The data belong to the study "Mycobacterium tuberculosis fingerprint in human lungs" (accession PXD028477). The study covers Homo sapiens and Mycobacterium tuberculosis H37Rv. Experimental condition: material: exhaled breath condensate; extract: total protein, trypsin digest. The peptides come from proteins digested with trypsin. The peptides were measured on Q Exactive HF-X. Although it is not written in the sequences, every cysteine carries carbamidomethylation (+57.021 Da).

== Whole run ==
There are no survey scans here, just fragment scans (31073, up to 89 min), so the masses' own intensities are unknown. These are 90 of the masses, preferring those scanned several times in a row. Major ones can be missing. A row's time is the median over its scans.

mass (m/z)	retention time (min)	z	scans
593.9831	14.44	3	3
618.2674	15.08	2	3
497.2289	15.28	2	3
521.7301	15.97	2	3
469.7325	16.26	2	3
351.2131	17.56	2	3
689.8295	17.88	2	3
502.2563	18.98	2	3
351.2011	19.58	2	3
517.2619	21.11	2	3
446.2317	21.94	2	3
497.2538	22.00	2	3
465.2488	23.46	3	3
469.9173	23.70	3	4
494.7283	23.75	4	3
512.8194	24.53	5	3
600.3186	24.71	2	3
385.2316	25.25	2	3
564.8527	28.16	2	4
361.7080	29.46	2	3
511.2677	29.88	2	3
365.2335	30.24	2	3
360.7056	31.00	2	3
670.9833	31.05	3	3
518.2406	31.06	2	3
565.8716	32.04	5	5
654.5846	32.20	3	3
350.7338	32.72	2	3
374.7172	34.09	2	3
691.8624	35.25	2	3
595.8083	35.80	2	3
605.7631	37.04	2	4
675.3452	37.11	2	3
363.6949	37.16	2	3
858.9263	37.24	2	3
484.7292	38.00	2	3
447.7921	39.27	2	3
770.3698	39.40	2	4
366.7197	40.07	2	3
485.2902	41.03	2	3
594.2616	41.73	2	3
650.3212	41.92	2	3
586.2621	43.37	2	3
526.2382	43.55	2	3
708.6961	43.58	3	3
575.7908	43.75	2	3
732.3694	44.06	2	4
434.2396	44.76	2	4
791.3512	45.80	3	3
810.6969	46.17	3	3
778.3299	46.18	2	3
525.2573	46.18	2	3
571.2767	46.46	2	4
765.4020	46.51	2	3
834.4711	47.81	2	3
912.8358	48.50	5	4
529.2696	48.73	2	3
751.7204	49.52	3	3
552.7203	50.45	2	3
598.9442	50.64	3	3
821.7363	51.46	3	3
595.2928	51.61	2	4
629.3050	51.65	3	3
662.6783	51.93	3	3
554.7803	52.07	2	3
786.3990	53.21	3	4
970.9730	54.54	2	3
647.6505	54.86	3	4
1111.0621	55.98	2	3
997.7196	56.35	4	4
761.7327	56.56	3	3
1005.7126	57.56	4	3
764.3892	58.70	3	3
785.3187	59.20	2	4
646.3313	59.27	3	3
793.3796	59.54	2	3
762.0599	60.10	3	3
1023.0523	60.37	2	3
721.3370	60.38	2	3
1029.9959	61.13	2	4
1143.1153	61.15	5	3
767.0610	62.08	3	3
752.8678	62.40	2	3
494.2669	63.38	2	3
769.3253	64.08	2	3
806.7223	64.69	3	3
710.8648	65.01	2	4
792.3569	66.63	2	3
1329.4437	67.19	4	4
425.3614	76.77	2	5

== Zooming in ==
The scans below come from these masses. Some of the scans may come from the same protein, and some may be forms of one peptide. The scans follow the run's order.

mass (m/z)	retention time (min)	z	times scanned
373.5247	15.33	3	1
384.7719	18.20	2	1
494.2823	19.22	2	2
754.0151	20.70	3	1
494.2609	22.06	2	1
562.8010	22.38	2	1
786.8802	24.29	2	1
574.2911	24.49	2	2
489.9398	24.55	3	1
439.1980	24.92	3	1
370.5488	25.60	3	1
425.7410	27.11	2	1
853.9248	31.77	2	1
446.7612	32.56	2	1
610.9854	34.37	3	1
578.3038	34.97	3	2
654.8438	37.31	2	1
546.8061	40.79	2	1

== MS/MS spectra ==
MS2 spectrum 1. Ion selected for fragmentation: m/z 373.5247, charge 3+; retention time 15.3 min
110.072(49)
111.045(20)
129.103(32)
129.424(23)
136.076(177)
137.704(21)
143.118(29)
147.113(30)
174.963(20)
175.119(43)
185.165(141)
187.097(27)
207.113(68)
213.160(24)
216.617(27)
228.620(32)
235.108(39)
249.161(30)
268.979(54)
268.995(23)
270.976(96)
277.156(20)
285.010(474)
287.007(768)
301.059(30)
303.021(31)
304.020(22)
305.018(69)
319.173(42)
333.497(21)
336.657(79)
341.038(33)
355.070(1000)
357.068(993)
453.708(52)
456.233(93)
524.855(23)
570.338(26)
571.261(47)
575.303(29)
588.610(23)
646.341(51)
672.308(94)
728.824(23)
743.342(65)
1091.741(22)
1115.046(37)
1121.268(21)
Ion assignments:
- Imm-H, 110.072
- Imm-Y, 136.076
- y_1, 175.119
- a_2, 185.165
- b_2, 213.160
- y_4^2, 228.620
- y_3, 319.173
- y_6^2, 336.657
- y_8^2, 453.708
- y_4, 456.233
- y_5, 571.261
- y_6, 672.308
- y_7, 743.342
Call: VLYATDHSGR (confidence 99%)

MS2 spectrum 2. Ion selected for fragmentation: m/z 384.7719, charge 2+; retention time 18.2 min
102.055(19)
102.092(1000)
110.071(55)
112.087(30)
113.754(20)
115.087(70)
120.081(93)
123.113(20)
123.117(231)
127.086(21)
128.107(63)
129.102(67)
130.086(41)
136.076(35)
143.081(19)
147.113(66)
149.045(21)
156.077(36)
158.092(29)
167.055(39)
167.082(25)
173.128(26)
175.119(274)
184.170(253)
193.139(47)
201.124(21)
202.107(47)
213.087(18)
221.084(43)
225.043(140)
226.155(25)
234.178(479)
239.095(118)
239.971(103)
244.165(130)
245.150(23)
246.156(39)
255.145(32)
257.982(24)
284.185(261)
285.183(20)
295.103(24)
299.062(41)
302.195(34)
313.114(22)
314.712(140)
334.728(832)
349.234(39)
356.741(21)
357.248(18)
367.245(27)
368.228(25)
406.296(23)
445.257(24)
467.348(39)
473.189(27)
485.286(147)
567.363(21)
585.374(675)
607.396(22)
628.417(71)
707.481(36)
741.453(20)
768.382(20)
Ion assignments: none
Call: no reliable match

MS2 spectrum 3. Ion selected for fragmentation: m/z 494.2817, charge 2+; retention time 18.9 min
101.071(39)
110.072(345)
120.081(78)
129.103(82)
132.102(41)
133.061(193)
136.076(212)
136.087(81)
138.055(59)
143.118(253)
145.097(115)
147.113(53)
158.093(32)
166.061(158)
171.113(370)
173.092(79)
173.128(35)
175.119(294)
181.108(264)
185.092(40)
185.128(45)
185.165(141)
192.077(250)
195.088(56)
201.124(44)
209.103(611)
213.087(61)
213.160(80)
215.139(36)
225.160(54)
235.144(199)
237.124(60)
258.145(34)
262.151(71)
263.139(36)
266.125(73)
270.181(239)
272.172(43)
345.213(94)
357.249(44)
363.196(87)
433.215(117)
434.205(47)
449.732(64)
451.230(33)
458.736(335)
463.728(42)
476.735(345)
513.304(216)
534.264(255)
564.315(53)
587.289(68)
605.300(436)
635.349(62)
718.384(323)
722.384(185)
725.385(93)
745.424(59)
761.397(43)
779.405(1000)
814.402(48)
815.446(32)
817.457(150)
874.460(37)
Ion assignments:
- a_2, 143.118
- y_1-NH3, 158.093
- b_2, 171.113
- y_1, 175.119
- b_3, 270.181
- y_5, 433.215
- y_6, 534.264
- y_7-H2O, 587.289
- y_7, 605.300
- y_8, 718.384
- y_9, 817.457
Call: AVVIATGGSGR (confidence 99%)
Further peaks fit a co-eluting peptide: AHGSALFER (2+, m/z 494.25): b_2 209.103, b_3 266.125, y_3 451.230, y_4 564.315, y_5 635.349, y_6 722.384, y_7 779.405

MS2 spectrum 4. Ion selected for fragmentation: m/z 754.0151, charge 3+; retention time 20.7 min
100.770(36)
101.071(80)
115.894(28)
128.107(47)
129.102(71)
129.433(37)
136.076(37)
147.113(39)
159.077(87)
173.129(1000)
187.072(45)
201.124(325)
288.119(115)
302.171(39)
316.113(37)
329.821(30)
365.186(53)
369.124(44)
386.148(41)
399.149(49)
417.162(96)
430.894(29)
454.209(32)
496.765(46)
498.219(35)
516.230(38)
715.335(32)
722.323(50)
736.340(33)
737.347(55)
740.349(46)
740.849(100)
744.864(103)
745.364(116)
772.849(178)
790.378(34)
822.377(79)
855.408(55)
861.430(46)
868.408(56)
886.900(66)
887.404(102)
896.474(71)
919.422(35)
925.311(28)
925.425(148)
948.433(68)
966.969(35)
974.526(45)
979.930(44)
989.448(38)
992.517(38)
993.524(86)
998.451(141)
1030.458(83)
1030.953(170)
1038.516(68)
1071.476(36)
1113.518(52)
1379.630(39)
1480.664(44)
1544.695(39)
Ion assignments:
- y_1-H2O, 129.102
- y_1, 147.113
- int(TG), 159.077
- a_2, 173.129
- int(GE), 187.072
- b_2, 201.124
- int(TGE), 288.119
- b_3, 302.171
- int(GEE), 316.113
- y_3, 365.186
- int(THM(+15.99)), 386.148
- int(TGEE), 417.162
- y_9-H2O^2, 454.209
- y_13^2, 722.323
- y_6, 740.349
- y_14-CH4SO^2, 740.849
- y_14^2, 772.849
- y_15-CH4SO^2, 790.378
- y_15^2, 822.377
- y_9-CH4SO, 861.430
- y_8, 868.408
- y_16^2, 886.900
- y_16^2 M+1, 887.404
- y_9, 925.425
- b_18^2, 948.433
- y_18^2, 979.930
- y_19^2, 1030.458
- y_19^2 M+1, 1030.953
- y_10, 1038.516
- y_20-NH3^2, 1071.476
- y_13-CH4SO, 1379.630
- y_14, 1544.695
Call: TVTGEEVTM(+15.99)EELGGAHTHM(+15.99)AK (confidence 99%)

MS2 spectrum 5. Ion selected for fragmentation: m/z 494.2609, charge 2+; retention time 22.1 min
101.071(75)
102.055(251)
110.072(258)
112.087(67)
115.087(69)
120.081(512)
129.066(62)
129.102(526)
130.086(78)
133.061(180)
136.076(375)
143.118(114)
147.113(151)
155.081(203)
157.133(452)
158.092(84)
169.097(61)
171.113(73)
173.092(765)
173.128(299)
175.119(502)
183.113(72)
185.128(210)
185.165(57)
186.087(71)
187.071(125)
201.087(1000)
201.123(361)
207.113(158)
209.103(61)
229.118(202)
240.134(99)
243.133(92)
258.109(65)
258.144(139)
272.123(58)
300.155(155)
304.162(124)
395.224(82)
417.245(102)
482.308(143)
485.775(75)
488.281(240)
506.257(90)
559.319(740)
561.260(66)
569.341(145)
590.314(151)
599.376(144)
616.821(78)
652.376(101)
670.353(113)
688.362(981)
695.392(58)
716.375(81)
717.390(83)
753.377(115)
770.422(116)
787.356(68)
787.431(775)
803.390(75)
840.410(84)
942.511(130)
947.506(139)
Ion assignments:
- Imm-E, 102.055
- Imm-R-NH3, 112.087
- int(AL-CO), 157.133
- y_1-NH3, 158.092
- a_2, 173.092
- y_1, 175.119
- int(AL), 185.128
- b_2, 201.087
- int(EV-CO), 201.123
- int(EV), 229.118
- int(LE), 243.133
- int(EAA), 272.123
- b_3, 300.155
- y_2, 304.162
- y_3, 417.245
- y_4, 488.281
- y_5, 559.319
- y_6-H2O, 670.353
- y_6, 688.362
- y_7, 787.431
Call: AEVEAALER (confidence 99%)

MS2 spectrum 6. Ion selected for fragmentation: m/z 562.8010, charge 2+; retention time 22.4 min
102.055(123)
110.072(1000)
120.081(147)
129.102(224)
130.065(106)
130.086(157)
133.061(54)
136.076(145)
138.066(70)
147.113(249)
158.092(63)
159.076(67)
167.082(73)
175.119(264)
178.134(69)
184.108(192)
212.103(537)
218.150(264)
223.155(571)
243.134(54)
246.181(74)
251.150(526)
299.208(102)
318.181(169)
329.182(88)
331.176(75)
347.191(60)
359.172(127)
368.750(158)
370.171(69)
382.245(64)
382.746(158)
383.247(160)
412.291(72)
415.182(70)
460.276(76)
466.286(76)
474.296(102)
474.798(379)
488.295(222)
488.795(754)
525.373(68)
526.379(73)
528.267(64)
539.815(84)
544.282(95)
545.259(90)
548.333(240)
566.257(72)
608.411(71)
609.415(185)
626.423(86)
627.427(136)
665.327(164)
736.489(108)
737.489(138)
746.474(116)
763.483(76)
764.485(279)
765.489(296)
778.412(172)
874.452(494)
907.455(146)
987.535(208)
Ion assignments:
- Imm-E, 102.055
- Imm-H, 110.072
- y_1-H2O, 129.102
- y_1-NH3, 130.086
- y_1, 147.113
- y_2, 218.150
- a_2, 223.155
- b_2, 251.150
- y_3-H2O, 329.182
- y_3, 347.191
- int(GEEV), 415.182
- y_4, 460.276
- b_5, 566.257
- b_6, 665.327
- b_7, 778.412
- y_8, 874.452
- b_8, 907.455
- y_9, 987.535
Call: HLGEEVLEAK (confidence 99%)

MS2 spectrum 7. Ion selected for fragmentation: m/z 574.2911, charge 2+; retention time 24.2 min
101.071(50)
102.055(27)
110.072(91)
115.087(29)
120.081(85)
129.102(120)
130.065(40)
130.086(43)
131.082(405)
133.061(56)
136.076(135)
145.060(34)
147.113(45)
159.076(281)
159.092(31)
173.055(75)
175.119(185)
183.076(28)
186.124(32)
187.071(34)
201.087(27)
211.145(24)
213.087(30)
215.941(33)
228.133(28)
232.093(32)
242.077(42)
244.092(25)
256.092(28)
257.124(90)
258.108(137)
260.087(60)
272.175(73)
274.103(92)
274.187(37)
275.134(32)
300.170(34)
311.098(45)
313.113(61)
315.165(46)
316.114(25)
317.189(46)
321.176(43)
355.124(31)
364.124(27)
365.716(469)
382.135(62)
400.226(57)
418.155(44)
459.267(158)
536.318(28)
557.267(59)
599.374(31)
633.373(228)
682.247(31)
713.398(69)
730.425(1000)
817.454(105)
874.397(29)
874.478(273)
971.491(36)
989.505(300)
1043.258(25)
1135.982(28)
Ion assignments:
- a_2, 131.082
- Imm-Y, 136.076
- int(GS), 145.060
- b_2, 159.076
- int(DG), 173.055
- y_1, 175.119
- int(AD), 187.071
- int(DGS-H2O), 242.077
- int(ADG), 244.092
- b_3-H2O, 256.092
- int(DGS), 260.087
- b_3, 274.103
- y_2, 274.187
- b_4-H2O, 313.113
- y_5^2, 317.189
- y_6^2, 365.716
- y_7-H2O^2, 400.226
- b_5, 418.155
- y_4, 536.318
- y_5, 633.373
- y_6-NH3, 713.398
- y_6, 730.425
- y_7, 817.454
- b_9, 874.397
- y_8, 874.478
- y_9-H2O, 971.491
- y_9, 989.505
Call: SADGSPPYVVR (confidence 99%)

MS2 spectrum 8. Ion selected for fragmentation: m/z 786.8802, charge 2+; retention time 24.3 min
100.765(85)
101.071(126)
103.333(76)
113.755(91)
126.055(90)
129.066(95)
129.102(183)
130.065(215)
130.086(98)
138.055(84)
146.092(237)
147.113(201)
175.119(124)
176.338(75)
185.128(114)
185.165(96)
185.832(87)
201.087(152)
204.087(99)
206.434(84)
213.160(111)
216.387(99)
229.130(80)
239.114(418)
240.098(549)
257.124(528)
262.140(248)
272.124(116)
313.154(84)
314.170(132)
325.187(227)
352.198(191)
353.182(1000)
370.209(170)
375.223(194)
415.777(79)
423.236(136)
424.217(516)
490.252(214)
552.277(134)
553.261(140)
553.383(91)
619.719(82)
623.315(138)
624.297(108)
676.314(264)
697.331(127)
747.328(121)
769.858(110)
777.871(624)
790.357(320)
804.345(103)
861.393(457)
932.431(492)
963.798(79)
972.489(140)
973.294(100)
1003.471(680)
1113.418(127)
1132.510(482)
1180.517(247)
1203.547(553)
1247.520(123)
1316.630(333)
Ion assignments:
- a_1, 101.071
- y_1-H2O, 129.102
- y_1-NH3, 130.086
- y_1, 147.113
- int(LA), 185.128
- int(AE), 201.087
- a_2, 229.130
- b_2-H2O, 239.114
- b_2-NH3, 240.098
- b_2, 257.124
- y_2, 262.140
- int(AEA), 272.124
- int(LAE), 314.170
- b_3-H2O, 352.198
- b_3-NH3, 353.182
- b_3, 370.209
- y_3, 375.223
- b_4-H2O, 423.236
- b_4-NH3, 424.217
- y_4, 490.252
- b_5-H2O, 552.277
- b_5-NH3, 553.261
- b_6-H2O, 623.315
- b_6-NH3, 624.297
- y_6, 676.314
- precursor-H2O^2, 777.871
- y_7, 790.357
- y_8, 861.393
- y_9, 932.431
- y_10, 1003.471
- y_11, 1132.510
- b_12-H2O, 1180.517
- y_12, 1203.547
- y_13, 1316.630
Call: QQLAEAAANGEDIDK (confidence 99%)

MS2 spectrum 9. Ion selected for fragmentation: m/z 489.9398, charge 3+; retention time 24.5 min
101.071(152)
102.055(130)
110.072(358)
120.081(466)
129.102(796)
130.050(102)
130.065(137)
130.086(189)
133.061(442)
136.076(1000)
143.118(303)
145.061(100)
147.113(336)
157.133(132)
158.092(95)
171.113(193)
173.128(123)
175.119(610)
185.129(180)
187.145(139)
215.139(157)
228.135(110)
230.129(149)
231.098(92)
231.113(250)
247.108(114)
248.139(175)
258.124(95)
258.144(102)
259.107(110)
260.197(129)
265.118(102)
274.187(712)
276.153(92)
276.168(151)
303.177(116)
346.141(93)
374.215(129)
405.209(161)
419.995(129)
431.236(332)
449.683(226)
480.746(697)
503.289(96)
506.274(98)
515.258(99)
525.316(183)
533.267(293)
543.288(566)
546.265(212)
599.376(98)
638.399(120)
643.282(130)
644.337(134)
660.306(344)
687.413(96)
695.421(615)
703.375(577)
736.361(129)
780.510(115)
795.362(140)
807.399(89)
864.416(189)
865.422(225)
Ion assignments:
- b_3^2, 158.092
- y_1, 175.119
- y_3, 303.177
- y_4, 374.215
- y_5, 431.236
- b_5, 525.316
- y_6, 546.265
- b_6, 638.399
- y_7-NH3, 643.282
- y_7, 660.306
- b_7, 695.421
Call: TGRPLIGINDGAGAR (confidence 99%)

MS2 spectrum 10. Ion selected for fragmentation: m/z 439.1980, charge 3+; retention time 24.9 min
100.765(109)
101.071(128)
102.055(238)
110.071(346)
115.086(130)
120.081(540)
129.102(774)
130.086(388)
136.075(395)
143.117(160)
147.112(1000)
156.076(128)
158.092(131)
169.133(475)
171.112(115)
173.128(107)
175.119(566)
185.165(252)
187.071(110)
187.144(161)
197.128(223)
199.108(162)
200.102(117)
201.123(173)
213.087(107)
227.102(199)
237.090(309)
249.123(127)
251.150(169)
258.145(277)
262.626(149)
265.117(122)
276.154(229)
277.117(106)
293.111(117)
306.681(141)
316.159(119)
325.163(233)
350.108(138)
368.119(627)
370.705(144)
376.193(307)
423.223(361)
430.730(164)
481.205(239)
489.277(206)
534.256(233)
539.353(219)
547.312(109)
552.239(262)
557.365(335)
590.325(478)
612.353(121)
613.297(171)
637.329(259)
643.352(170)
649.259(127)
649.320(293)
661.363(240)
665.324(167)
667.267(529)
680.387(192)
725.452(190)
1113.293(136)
Ion assignments:
- Imm-E, 102.055
- Imm-H, 110.071
- Imm-F, 120.081
- y_1-H2O, 129.102
- y_1-NH3, 130.086
- y_1, 147.112
- y_2-H2O, 258.145
- y_2, 276.154
- y_5-H2O^2, 316.159
- y_5^2, 325.163
- b_3-H2O, 350.108
- b_3, 368.119
- y_3, 423.223
- b_4, 481.205
- y_4-H2O, 534.256
- b_5, 552.239
- b_6-H2O, 649.259
- y_5, 649.320
- b_6, 667.267
Call: DDHLADPEFEK (confidence 99%)

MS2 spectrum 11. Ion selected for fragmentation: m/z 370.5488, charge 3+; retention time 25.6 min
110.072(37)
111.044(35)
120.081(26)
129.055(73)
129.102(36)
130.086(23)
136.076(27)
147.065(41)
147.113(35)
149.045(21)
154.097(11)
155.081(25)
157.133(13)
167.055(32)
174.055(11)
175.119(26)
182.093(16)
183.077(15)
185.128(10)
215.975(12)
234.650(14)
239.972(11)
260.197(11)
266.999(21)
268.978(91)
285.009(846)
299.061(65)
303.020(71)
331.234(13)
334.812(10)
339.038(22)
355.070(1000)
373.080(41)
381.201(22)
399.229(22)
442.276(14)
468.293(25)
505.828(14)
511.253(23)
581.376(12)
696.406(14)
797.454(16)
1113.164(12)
Ion assignments:
- Imm-H, 110.072
- y_1-H2O, 129.102
- y_1-NH3, 130.086
- y_1, 147.113
- b_2-H2O, 182.093
- b_2-NH3, 183.077
- y_4^2, 234.650
- y_2, 260.197
- y_3, 331.234
- b_7-H2O^2, 381.201
- y_7^2, 399.229
- y_4, 468.293
- b_5-H2O, 511.253
- y_5, 581.376
- y_6, 696.406
- y_7, 797.454
Call: QALTDIHALK (confidence 90%)

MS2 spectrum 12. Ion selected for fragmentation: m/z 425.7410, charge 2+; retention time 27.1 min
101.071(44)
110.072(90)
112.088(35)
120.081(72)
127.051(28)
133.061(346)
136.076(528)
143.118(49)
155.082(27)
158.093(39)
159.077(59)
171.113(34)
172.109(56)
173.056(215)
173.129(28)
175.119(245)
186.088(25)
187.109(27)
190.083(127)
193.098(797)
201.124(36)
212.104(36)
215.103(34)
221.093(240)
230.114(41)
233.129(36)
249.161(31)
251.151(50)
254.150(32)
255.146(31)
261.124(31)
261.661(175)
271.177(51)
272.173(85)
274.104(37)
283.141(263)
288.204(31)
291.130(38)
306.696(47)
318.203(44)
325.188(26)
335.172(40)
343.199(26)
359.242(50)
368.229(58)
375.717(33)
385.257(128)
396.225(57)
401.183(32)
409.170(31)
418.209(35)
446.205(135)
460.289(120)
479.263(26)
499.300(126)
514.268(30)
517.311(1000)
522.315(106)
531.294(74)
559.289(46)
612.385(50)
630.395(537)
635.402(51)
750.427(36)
Ion assignments:
- Imm-R-NH3, 112.088
- Imm-Y, 136.076
- int(IG-CO), 143.118
- y_1-NH3, 158.093
- int(GT), 159.077
- int(IG), 171.113
- y_1, 175.119
- a_2, 193.098
- int(GTA-H2O), 212.104
- b_2, 221.093
- int(GTA), 230.114
- y_2-NH3, 271.177
- y_2, 288.204
- y_6-H2O^2, 306.696
- int(IGTA), 343.199
- y_3, 359.242
- y_4, 460.289
- y_5-H2O, 499.300
- y_5, 517.311
- y_6-H2O, 612.385
- y_6, 630.395
Call: GYIGTALR (confidence 99%)
Further peaks fit a co-eluting peptide: VDLHLPR (2+, m/z 425.25): b_2 215.103, y_2 272.173, y_3 385.257, y_4 522.315, y_5 635.402, y_6 750.427

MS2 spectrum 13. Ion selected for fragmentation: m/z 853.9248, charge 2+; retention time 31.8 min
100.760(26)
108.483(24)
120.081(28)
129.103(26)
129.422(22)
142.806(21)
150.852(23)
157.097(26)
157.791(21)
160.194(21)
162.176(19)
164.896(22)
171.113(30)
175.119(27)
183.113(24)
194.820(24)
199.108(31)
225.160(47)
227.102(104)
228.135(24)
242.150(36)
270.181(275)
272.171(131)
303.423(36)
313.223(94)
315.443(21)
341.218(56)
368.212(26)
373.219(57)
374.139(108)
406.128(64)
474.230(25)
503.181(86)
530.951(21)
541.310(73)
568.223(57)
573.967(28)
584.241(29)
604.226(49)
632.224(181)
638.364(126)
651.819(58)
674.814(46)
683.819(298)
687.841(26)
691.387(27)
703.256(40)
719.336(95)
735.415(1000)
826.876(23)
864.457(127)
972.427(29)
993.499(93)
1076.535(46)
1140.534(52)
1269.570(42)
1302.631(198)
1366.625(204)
Ion assignments:
- a_2, 129.103
- b_2, 157.097
- int(GL), 171.113
- y_1, 175.119
- int(TP), 199.108
- int(PE), 227.102
- int(GLA), 242.150
- b_3, 270.181
- y_2, 272.171
- a_4, 313.223
- b_4, 341.218
- y_3, 373.219
- int(PEM(+15.99)), 374.139
- int(EM(+15.99)E), 406.128
- int(PEM(+15.99)E), 503.181
- y_5, 541.310
- int(PEM(+15.99)EE), 632.224
- y_6, 638.364
- y_12-CH4SO^2, 651.819
- y_12-H2O^2, 674.814
- y_12^2, 683.819
- y_13^2, 719.336
- y_7, 735.415
- y_8, 864.457
- b_9, 972.427
- y_9, 993.499
- y_10-CH4SO, 1076.535
- y_10, 1140.534
- y_11, 1269.570
- y_12-CH4SO, 1302.631
- y_12, 1366.625
Call: VGLAPEM(+15.99)EEPPPATPR (confidence 99%)

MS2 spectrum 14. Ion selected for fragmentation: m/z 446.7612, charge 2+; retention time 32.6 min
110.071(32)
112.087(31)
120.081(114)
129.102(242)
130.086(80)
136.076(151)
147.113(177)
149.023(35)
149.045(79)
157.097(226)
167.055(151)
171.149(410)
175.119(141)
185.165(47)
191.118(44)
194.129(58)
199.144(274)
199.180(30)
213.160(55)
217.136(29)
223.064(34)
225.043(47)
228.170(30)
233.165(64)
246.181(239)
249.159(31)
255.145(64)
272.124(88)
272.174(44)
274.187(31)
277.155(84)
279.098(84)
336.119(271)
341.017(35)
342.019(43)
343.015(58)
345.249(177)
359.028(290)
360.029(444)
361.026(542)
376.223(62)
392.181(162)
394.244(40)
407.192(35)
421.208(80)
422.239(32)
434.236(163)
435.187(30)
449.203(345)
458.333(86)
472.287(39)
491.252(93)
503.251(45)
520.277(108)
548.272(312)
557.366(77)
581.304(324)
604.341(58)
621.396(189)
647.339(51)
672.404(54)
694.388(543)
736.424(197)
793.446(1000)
Ion assignments:
- a_2, 129.102
- y_1-NH3, 130.086
- Imm-Y, 136.076
- y_1, 147.113
- b_2, 157.097
- y_2-H2O, 228.170
- y_2, 246.181
- b_3, 272.124
- int(GDY), 336.119
- y_3, 345.249
- int(YLV), 376.223
- int(DYL), 392.181
- a_4, 407.192
- b_4, 435.187
- int(GDYL), 449.203
- y_4, 458.333
- int(DYLV), 491.252
- a_5, 520.277
- b_5, 548.272
- y_5, 621.396
- b_6, 647.339
- y_6, 736.424
- y_7, 793.446
Call: VGDYLVVK (confidence 99%)

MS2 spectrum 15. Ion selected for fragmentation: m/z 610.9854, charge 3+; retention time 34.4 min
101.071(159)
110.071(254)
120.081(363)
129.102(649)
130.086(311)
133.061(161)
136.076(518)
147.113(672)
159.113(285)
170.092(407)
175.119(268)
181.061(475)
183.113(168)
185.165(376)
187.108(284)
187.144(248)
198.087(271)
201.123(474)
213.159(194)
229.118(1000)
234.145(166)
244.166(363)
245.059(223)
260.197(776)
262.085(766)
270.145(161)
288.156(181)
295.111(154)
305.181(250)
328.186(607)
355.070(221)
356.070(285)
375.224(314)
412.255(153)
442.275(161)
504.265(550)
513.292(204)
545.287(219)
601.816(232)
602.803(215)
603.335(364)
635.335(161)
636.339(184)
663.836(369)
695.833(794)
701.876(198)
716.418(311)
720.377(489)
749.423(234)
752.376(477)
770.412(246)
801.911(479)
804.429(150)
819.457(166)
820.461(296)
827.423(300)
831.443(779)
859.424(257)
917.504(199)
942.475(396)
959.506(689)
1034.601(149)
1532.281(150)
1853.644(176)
Ion assignments:
- y_1-H2O, 129.102
- y_1-NH3, 130.086
- y_1, 147.113
- a_2, 201.123
- b_2, 229.118
- y_2, 234.145
- y_3-NH3, 288.156
- y_3, 305.181
- b_3, 328.186
- y_10-CH4SO^2, 513.292
- y_10^2, 545.287
- y_11^2, 602.803
- y_13-CH4SO^2, 663.836
- y_13^2, 695.833
- y_14-CH4SO^2, 720.377
- y_14^2, 752.376
- y_15^2, 801.911
- y_16-CH4SO^2, 827.423
- y_16^2, 859.424
Call: IDVIADDM(+15.99)RPELAAASK (confidence 90%)
Further peaks fit a co-eluting peptide: NM(+15.99)QDLVEDLK (2+, m/z 610.79): y_2 260.197, b_2 262.085, y_3 375.224, y_4 504.265, y_5 603.335, y_6 716.418, y_7 831.443, y_8 959.506

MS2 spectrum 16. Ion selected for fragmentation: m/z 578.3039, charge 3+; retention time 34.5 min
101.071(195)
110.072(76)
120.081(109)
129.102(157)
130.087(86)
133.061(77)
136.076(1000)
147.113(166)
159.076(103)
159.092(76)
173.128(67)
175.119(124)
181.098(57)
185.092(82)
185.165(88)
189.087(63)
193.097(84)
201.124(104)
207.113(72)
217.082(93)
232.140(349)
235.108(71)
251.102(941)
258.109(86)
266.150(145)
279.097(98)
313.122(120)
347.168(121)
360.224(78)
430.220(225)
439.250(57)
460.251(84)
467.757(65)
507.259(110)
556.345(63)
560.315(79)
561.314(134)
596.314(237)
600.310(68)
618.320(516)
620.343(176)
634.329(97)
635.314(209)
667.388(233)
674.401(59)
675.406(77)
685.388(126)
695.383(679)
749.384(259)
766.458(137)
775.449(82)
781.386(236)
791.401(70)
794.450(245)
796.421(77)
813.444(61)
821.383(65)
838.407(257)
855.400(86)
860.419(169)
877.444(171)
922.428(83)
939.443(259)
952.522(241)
Ion assignments:
- Imm-Y, 136.076
- int(TG), 159.076
- int(VT-CO), 173.128
- y_1, 175.119
- int(VT), 201.124
- y_2, 232.140
- y_3, 347.168
- b_9-H2O^2, 439.250
- y_4, 460.251
- b_10-H2O^2, 467.757
- b_6, 596.314
- y_6-H2O, 600.310
- y_6, 618.320
- a_7, 667.388
- b_7, 695.383
- a_8, 766.458
- y_7, 781.386
- b_8, 794.450
- y_8-NH3, 821.383
- y_8, 838.407
- y_9-NH3, 922.428
- b_10, 952.522
Call: RPLGDGVVTGYGTIDGR (confidence 99%)
Further peaks fit a co-eluting peptide: DYQELM(+15.99)NVK (2+, m/z 578.27): y_1 147.113, b_2 279.097, y_3 360.224, y_4 507.259, y_5 620.343, y_6 749.384, y_7 877.444

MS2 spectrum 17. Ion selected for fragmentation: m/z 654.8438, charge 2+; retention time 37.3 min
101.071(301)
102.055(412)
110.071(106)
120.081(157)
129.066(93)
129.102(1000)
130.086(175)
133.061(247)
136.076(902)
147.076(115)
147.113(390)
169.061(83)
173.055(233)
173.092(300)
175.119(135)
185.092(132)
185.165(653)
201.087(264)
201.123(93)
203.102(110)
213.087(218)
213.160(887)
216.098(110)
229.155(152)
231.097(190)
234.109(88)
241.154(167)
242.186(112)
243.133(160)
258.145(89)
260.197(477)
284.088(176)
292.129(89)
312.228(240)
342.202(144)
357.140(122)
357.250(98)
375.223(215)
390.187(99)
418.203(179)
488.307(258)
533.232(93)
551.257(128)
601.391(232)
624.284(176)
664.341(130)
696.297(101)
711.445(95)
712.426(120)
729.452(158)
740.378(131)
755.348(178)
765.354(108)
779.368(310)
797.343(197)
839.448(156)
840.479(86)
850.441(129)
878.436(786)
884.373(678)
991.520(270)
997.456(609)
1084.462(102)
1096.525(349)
Ion assignments:
- Imm-E, 102.055
- Imm-Y, 136.076
- y_1, 175.119
- a_2, 185.165
- b_2, 213.160
- b_3, 312.228
- y_3, 418.203
- y_4, 533.232
- y_5, 696.297
- y_6, 797.343
- y_7, 884.373
- y_8, 997.456
- y_9, 1096.525
Call: VLVLSTYDNER (confidence 99%)

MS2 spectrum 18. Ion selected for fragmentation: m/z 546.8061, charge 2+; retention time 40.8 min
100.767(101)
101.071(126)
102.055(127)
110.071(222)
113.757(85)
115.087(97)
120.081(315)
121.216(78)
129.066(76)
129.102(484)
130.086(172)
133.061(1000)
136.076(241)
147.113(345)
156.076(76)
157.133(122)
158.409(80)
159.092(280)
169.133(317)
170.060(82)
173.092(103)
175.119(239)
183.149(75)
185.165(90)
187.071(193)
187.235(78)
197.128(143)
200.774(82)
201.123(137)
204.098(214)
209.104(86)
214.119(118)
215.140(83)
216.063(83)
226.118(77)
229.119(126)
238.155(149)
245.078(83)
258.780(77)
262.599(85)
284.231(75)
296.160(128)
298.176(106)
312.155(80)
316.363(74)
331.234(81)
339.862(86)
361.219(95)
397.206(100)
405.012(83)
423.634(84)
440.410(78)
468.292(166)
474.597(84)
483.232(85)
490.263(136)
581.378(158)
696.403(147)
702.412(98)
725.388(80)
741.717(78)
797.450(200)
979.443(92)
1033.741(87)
Against scan 11, the neutral mass is about 17.03 Da lighter. Recurring here: that scan's y_1, y_3, y_4, y_5, y_6 and y_7.
Ion assignments:
- Imm-Q, 101.071
- Imm-H, 110.071
- y_1-H2O, 129.102
- y_1-NH3, 130.086
- y_1, 147.113
- b_3, 296.160
- y_3, 331.234
- b_4, 397.206
- y_4, 468.292
- y_5, 581.378
- y_6, 696.403
- y_7, 797.450
Call: (-17.03)-QALTDIHALK (confidence 99%)

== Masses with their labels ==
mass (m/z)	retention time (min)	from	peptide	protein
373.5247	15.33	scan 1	VLYATDHSGR	acg
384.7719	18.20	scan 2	no label	-
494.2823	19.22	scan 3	AVVIATGGSGR	sdhA
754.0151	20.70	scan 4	TVTGEEVTM(+15.99)EELGGAHTHM(+15.99)AK	accD5
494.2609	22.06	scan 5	AEVEAALER	Acetyltransferase (O53594)
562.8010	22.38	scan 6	HLGEEVLEAK	sdhA
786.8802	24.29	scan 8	QQLAEAAANGEDIDK	accD5
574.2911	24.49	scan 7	SADGSPPYVVR	Rv2302
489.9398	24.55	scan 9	TGRPLIGINDGAGAR	accD5
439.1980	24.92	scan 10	DDHLADPEFEK	Acetyltransferase (O53594)
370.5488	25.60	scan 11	QALTDIHALK	sdhA
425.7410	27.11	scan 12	GYIGTALR	accD5
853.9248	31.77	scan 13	VGLAPEM(+15.99)EEPPPATPR	acg
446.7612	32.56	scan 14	VGDYLVVK	Rv2302
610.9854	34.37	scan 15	IDVIADDM(+15.99)RPELAAASK	acg
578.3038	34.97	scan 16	RPLGDGVVTGYGTIDGR	accD5
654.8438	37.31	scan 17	VLVLSTYDNER	acg
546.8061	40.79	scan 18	(-17.03)-QALTDIHALK	sdhA

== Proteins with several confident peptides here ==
- Scans 1, 13, 15 and 17: 4 peptides of Putative NAD(P)H nitroreductase acg (acg, P9WIZ9, Mycobacterium tuberculosis). These scans cover residues 48-57, 151-167, 235-245 and 301-316 of its 331 residues.
- Scans 3, 6, 11 and 18: 3 peptides of Succinate dehydrogenase flavoprotein subunit (sdhA, O53370, Mycobacterium tuberculosis). These scans cover residues 198-208, 317-326 and 477-486 of its 590 residues.
- Scans 4, 8, 9, 12 and 16: 5 peptides of Biotin-dependent acetyl-/propionyl-coenzyme A carboxylase beta5 subunit (accD5, P9WQH7, Mycobacterium tuberculosis). These scans cover residues 92-108, 142-156, 224-244, 472-486 and 522-529 of its 548 residues.
- Scans 5 and 10: 2 peptides of Acetyltransferase (Rv3916c, O53594, Mycobacterium tuberculosis). These scans cover residues 36-46 and 215-223 of its 244 residues.
- Scans 7 and 14: 2 peptides of Uncharacterized protein Rv2302 (Rv2302, P9WLD5, Mycobacterium tuberculosis). These scans cover residues 5-12 and 30-40 of its 80 residues.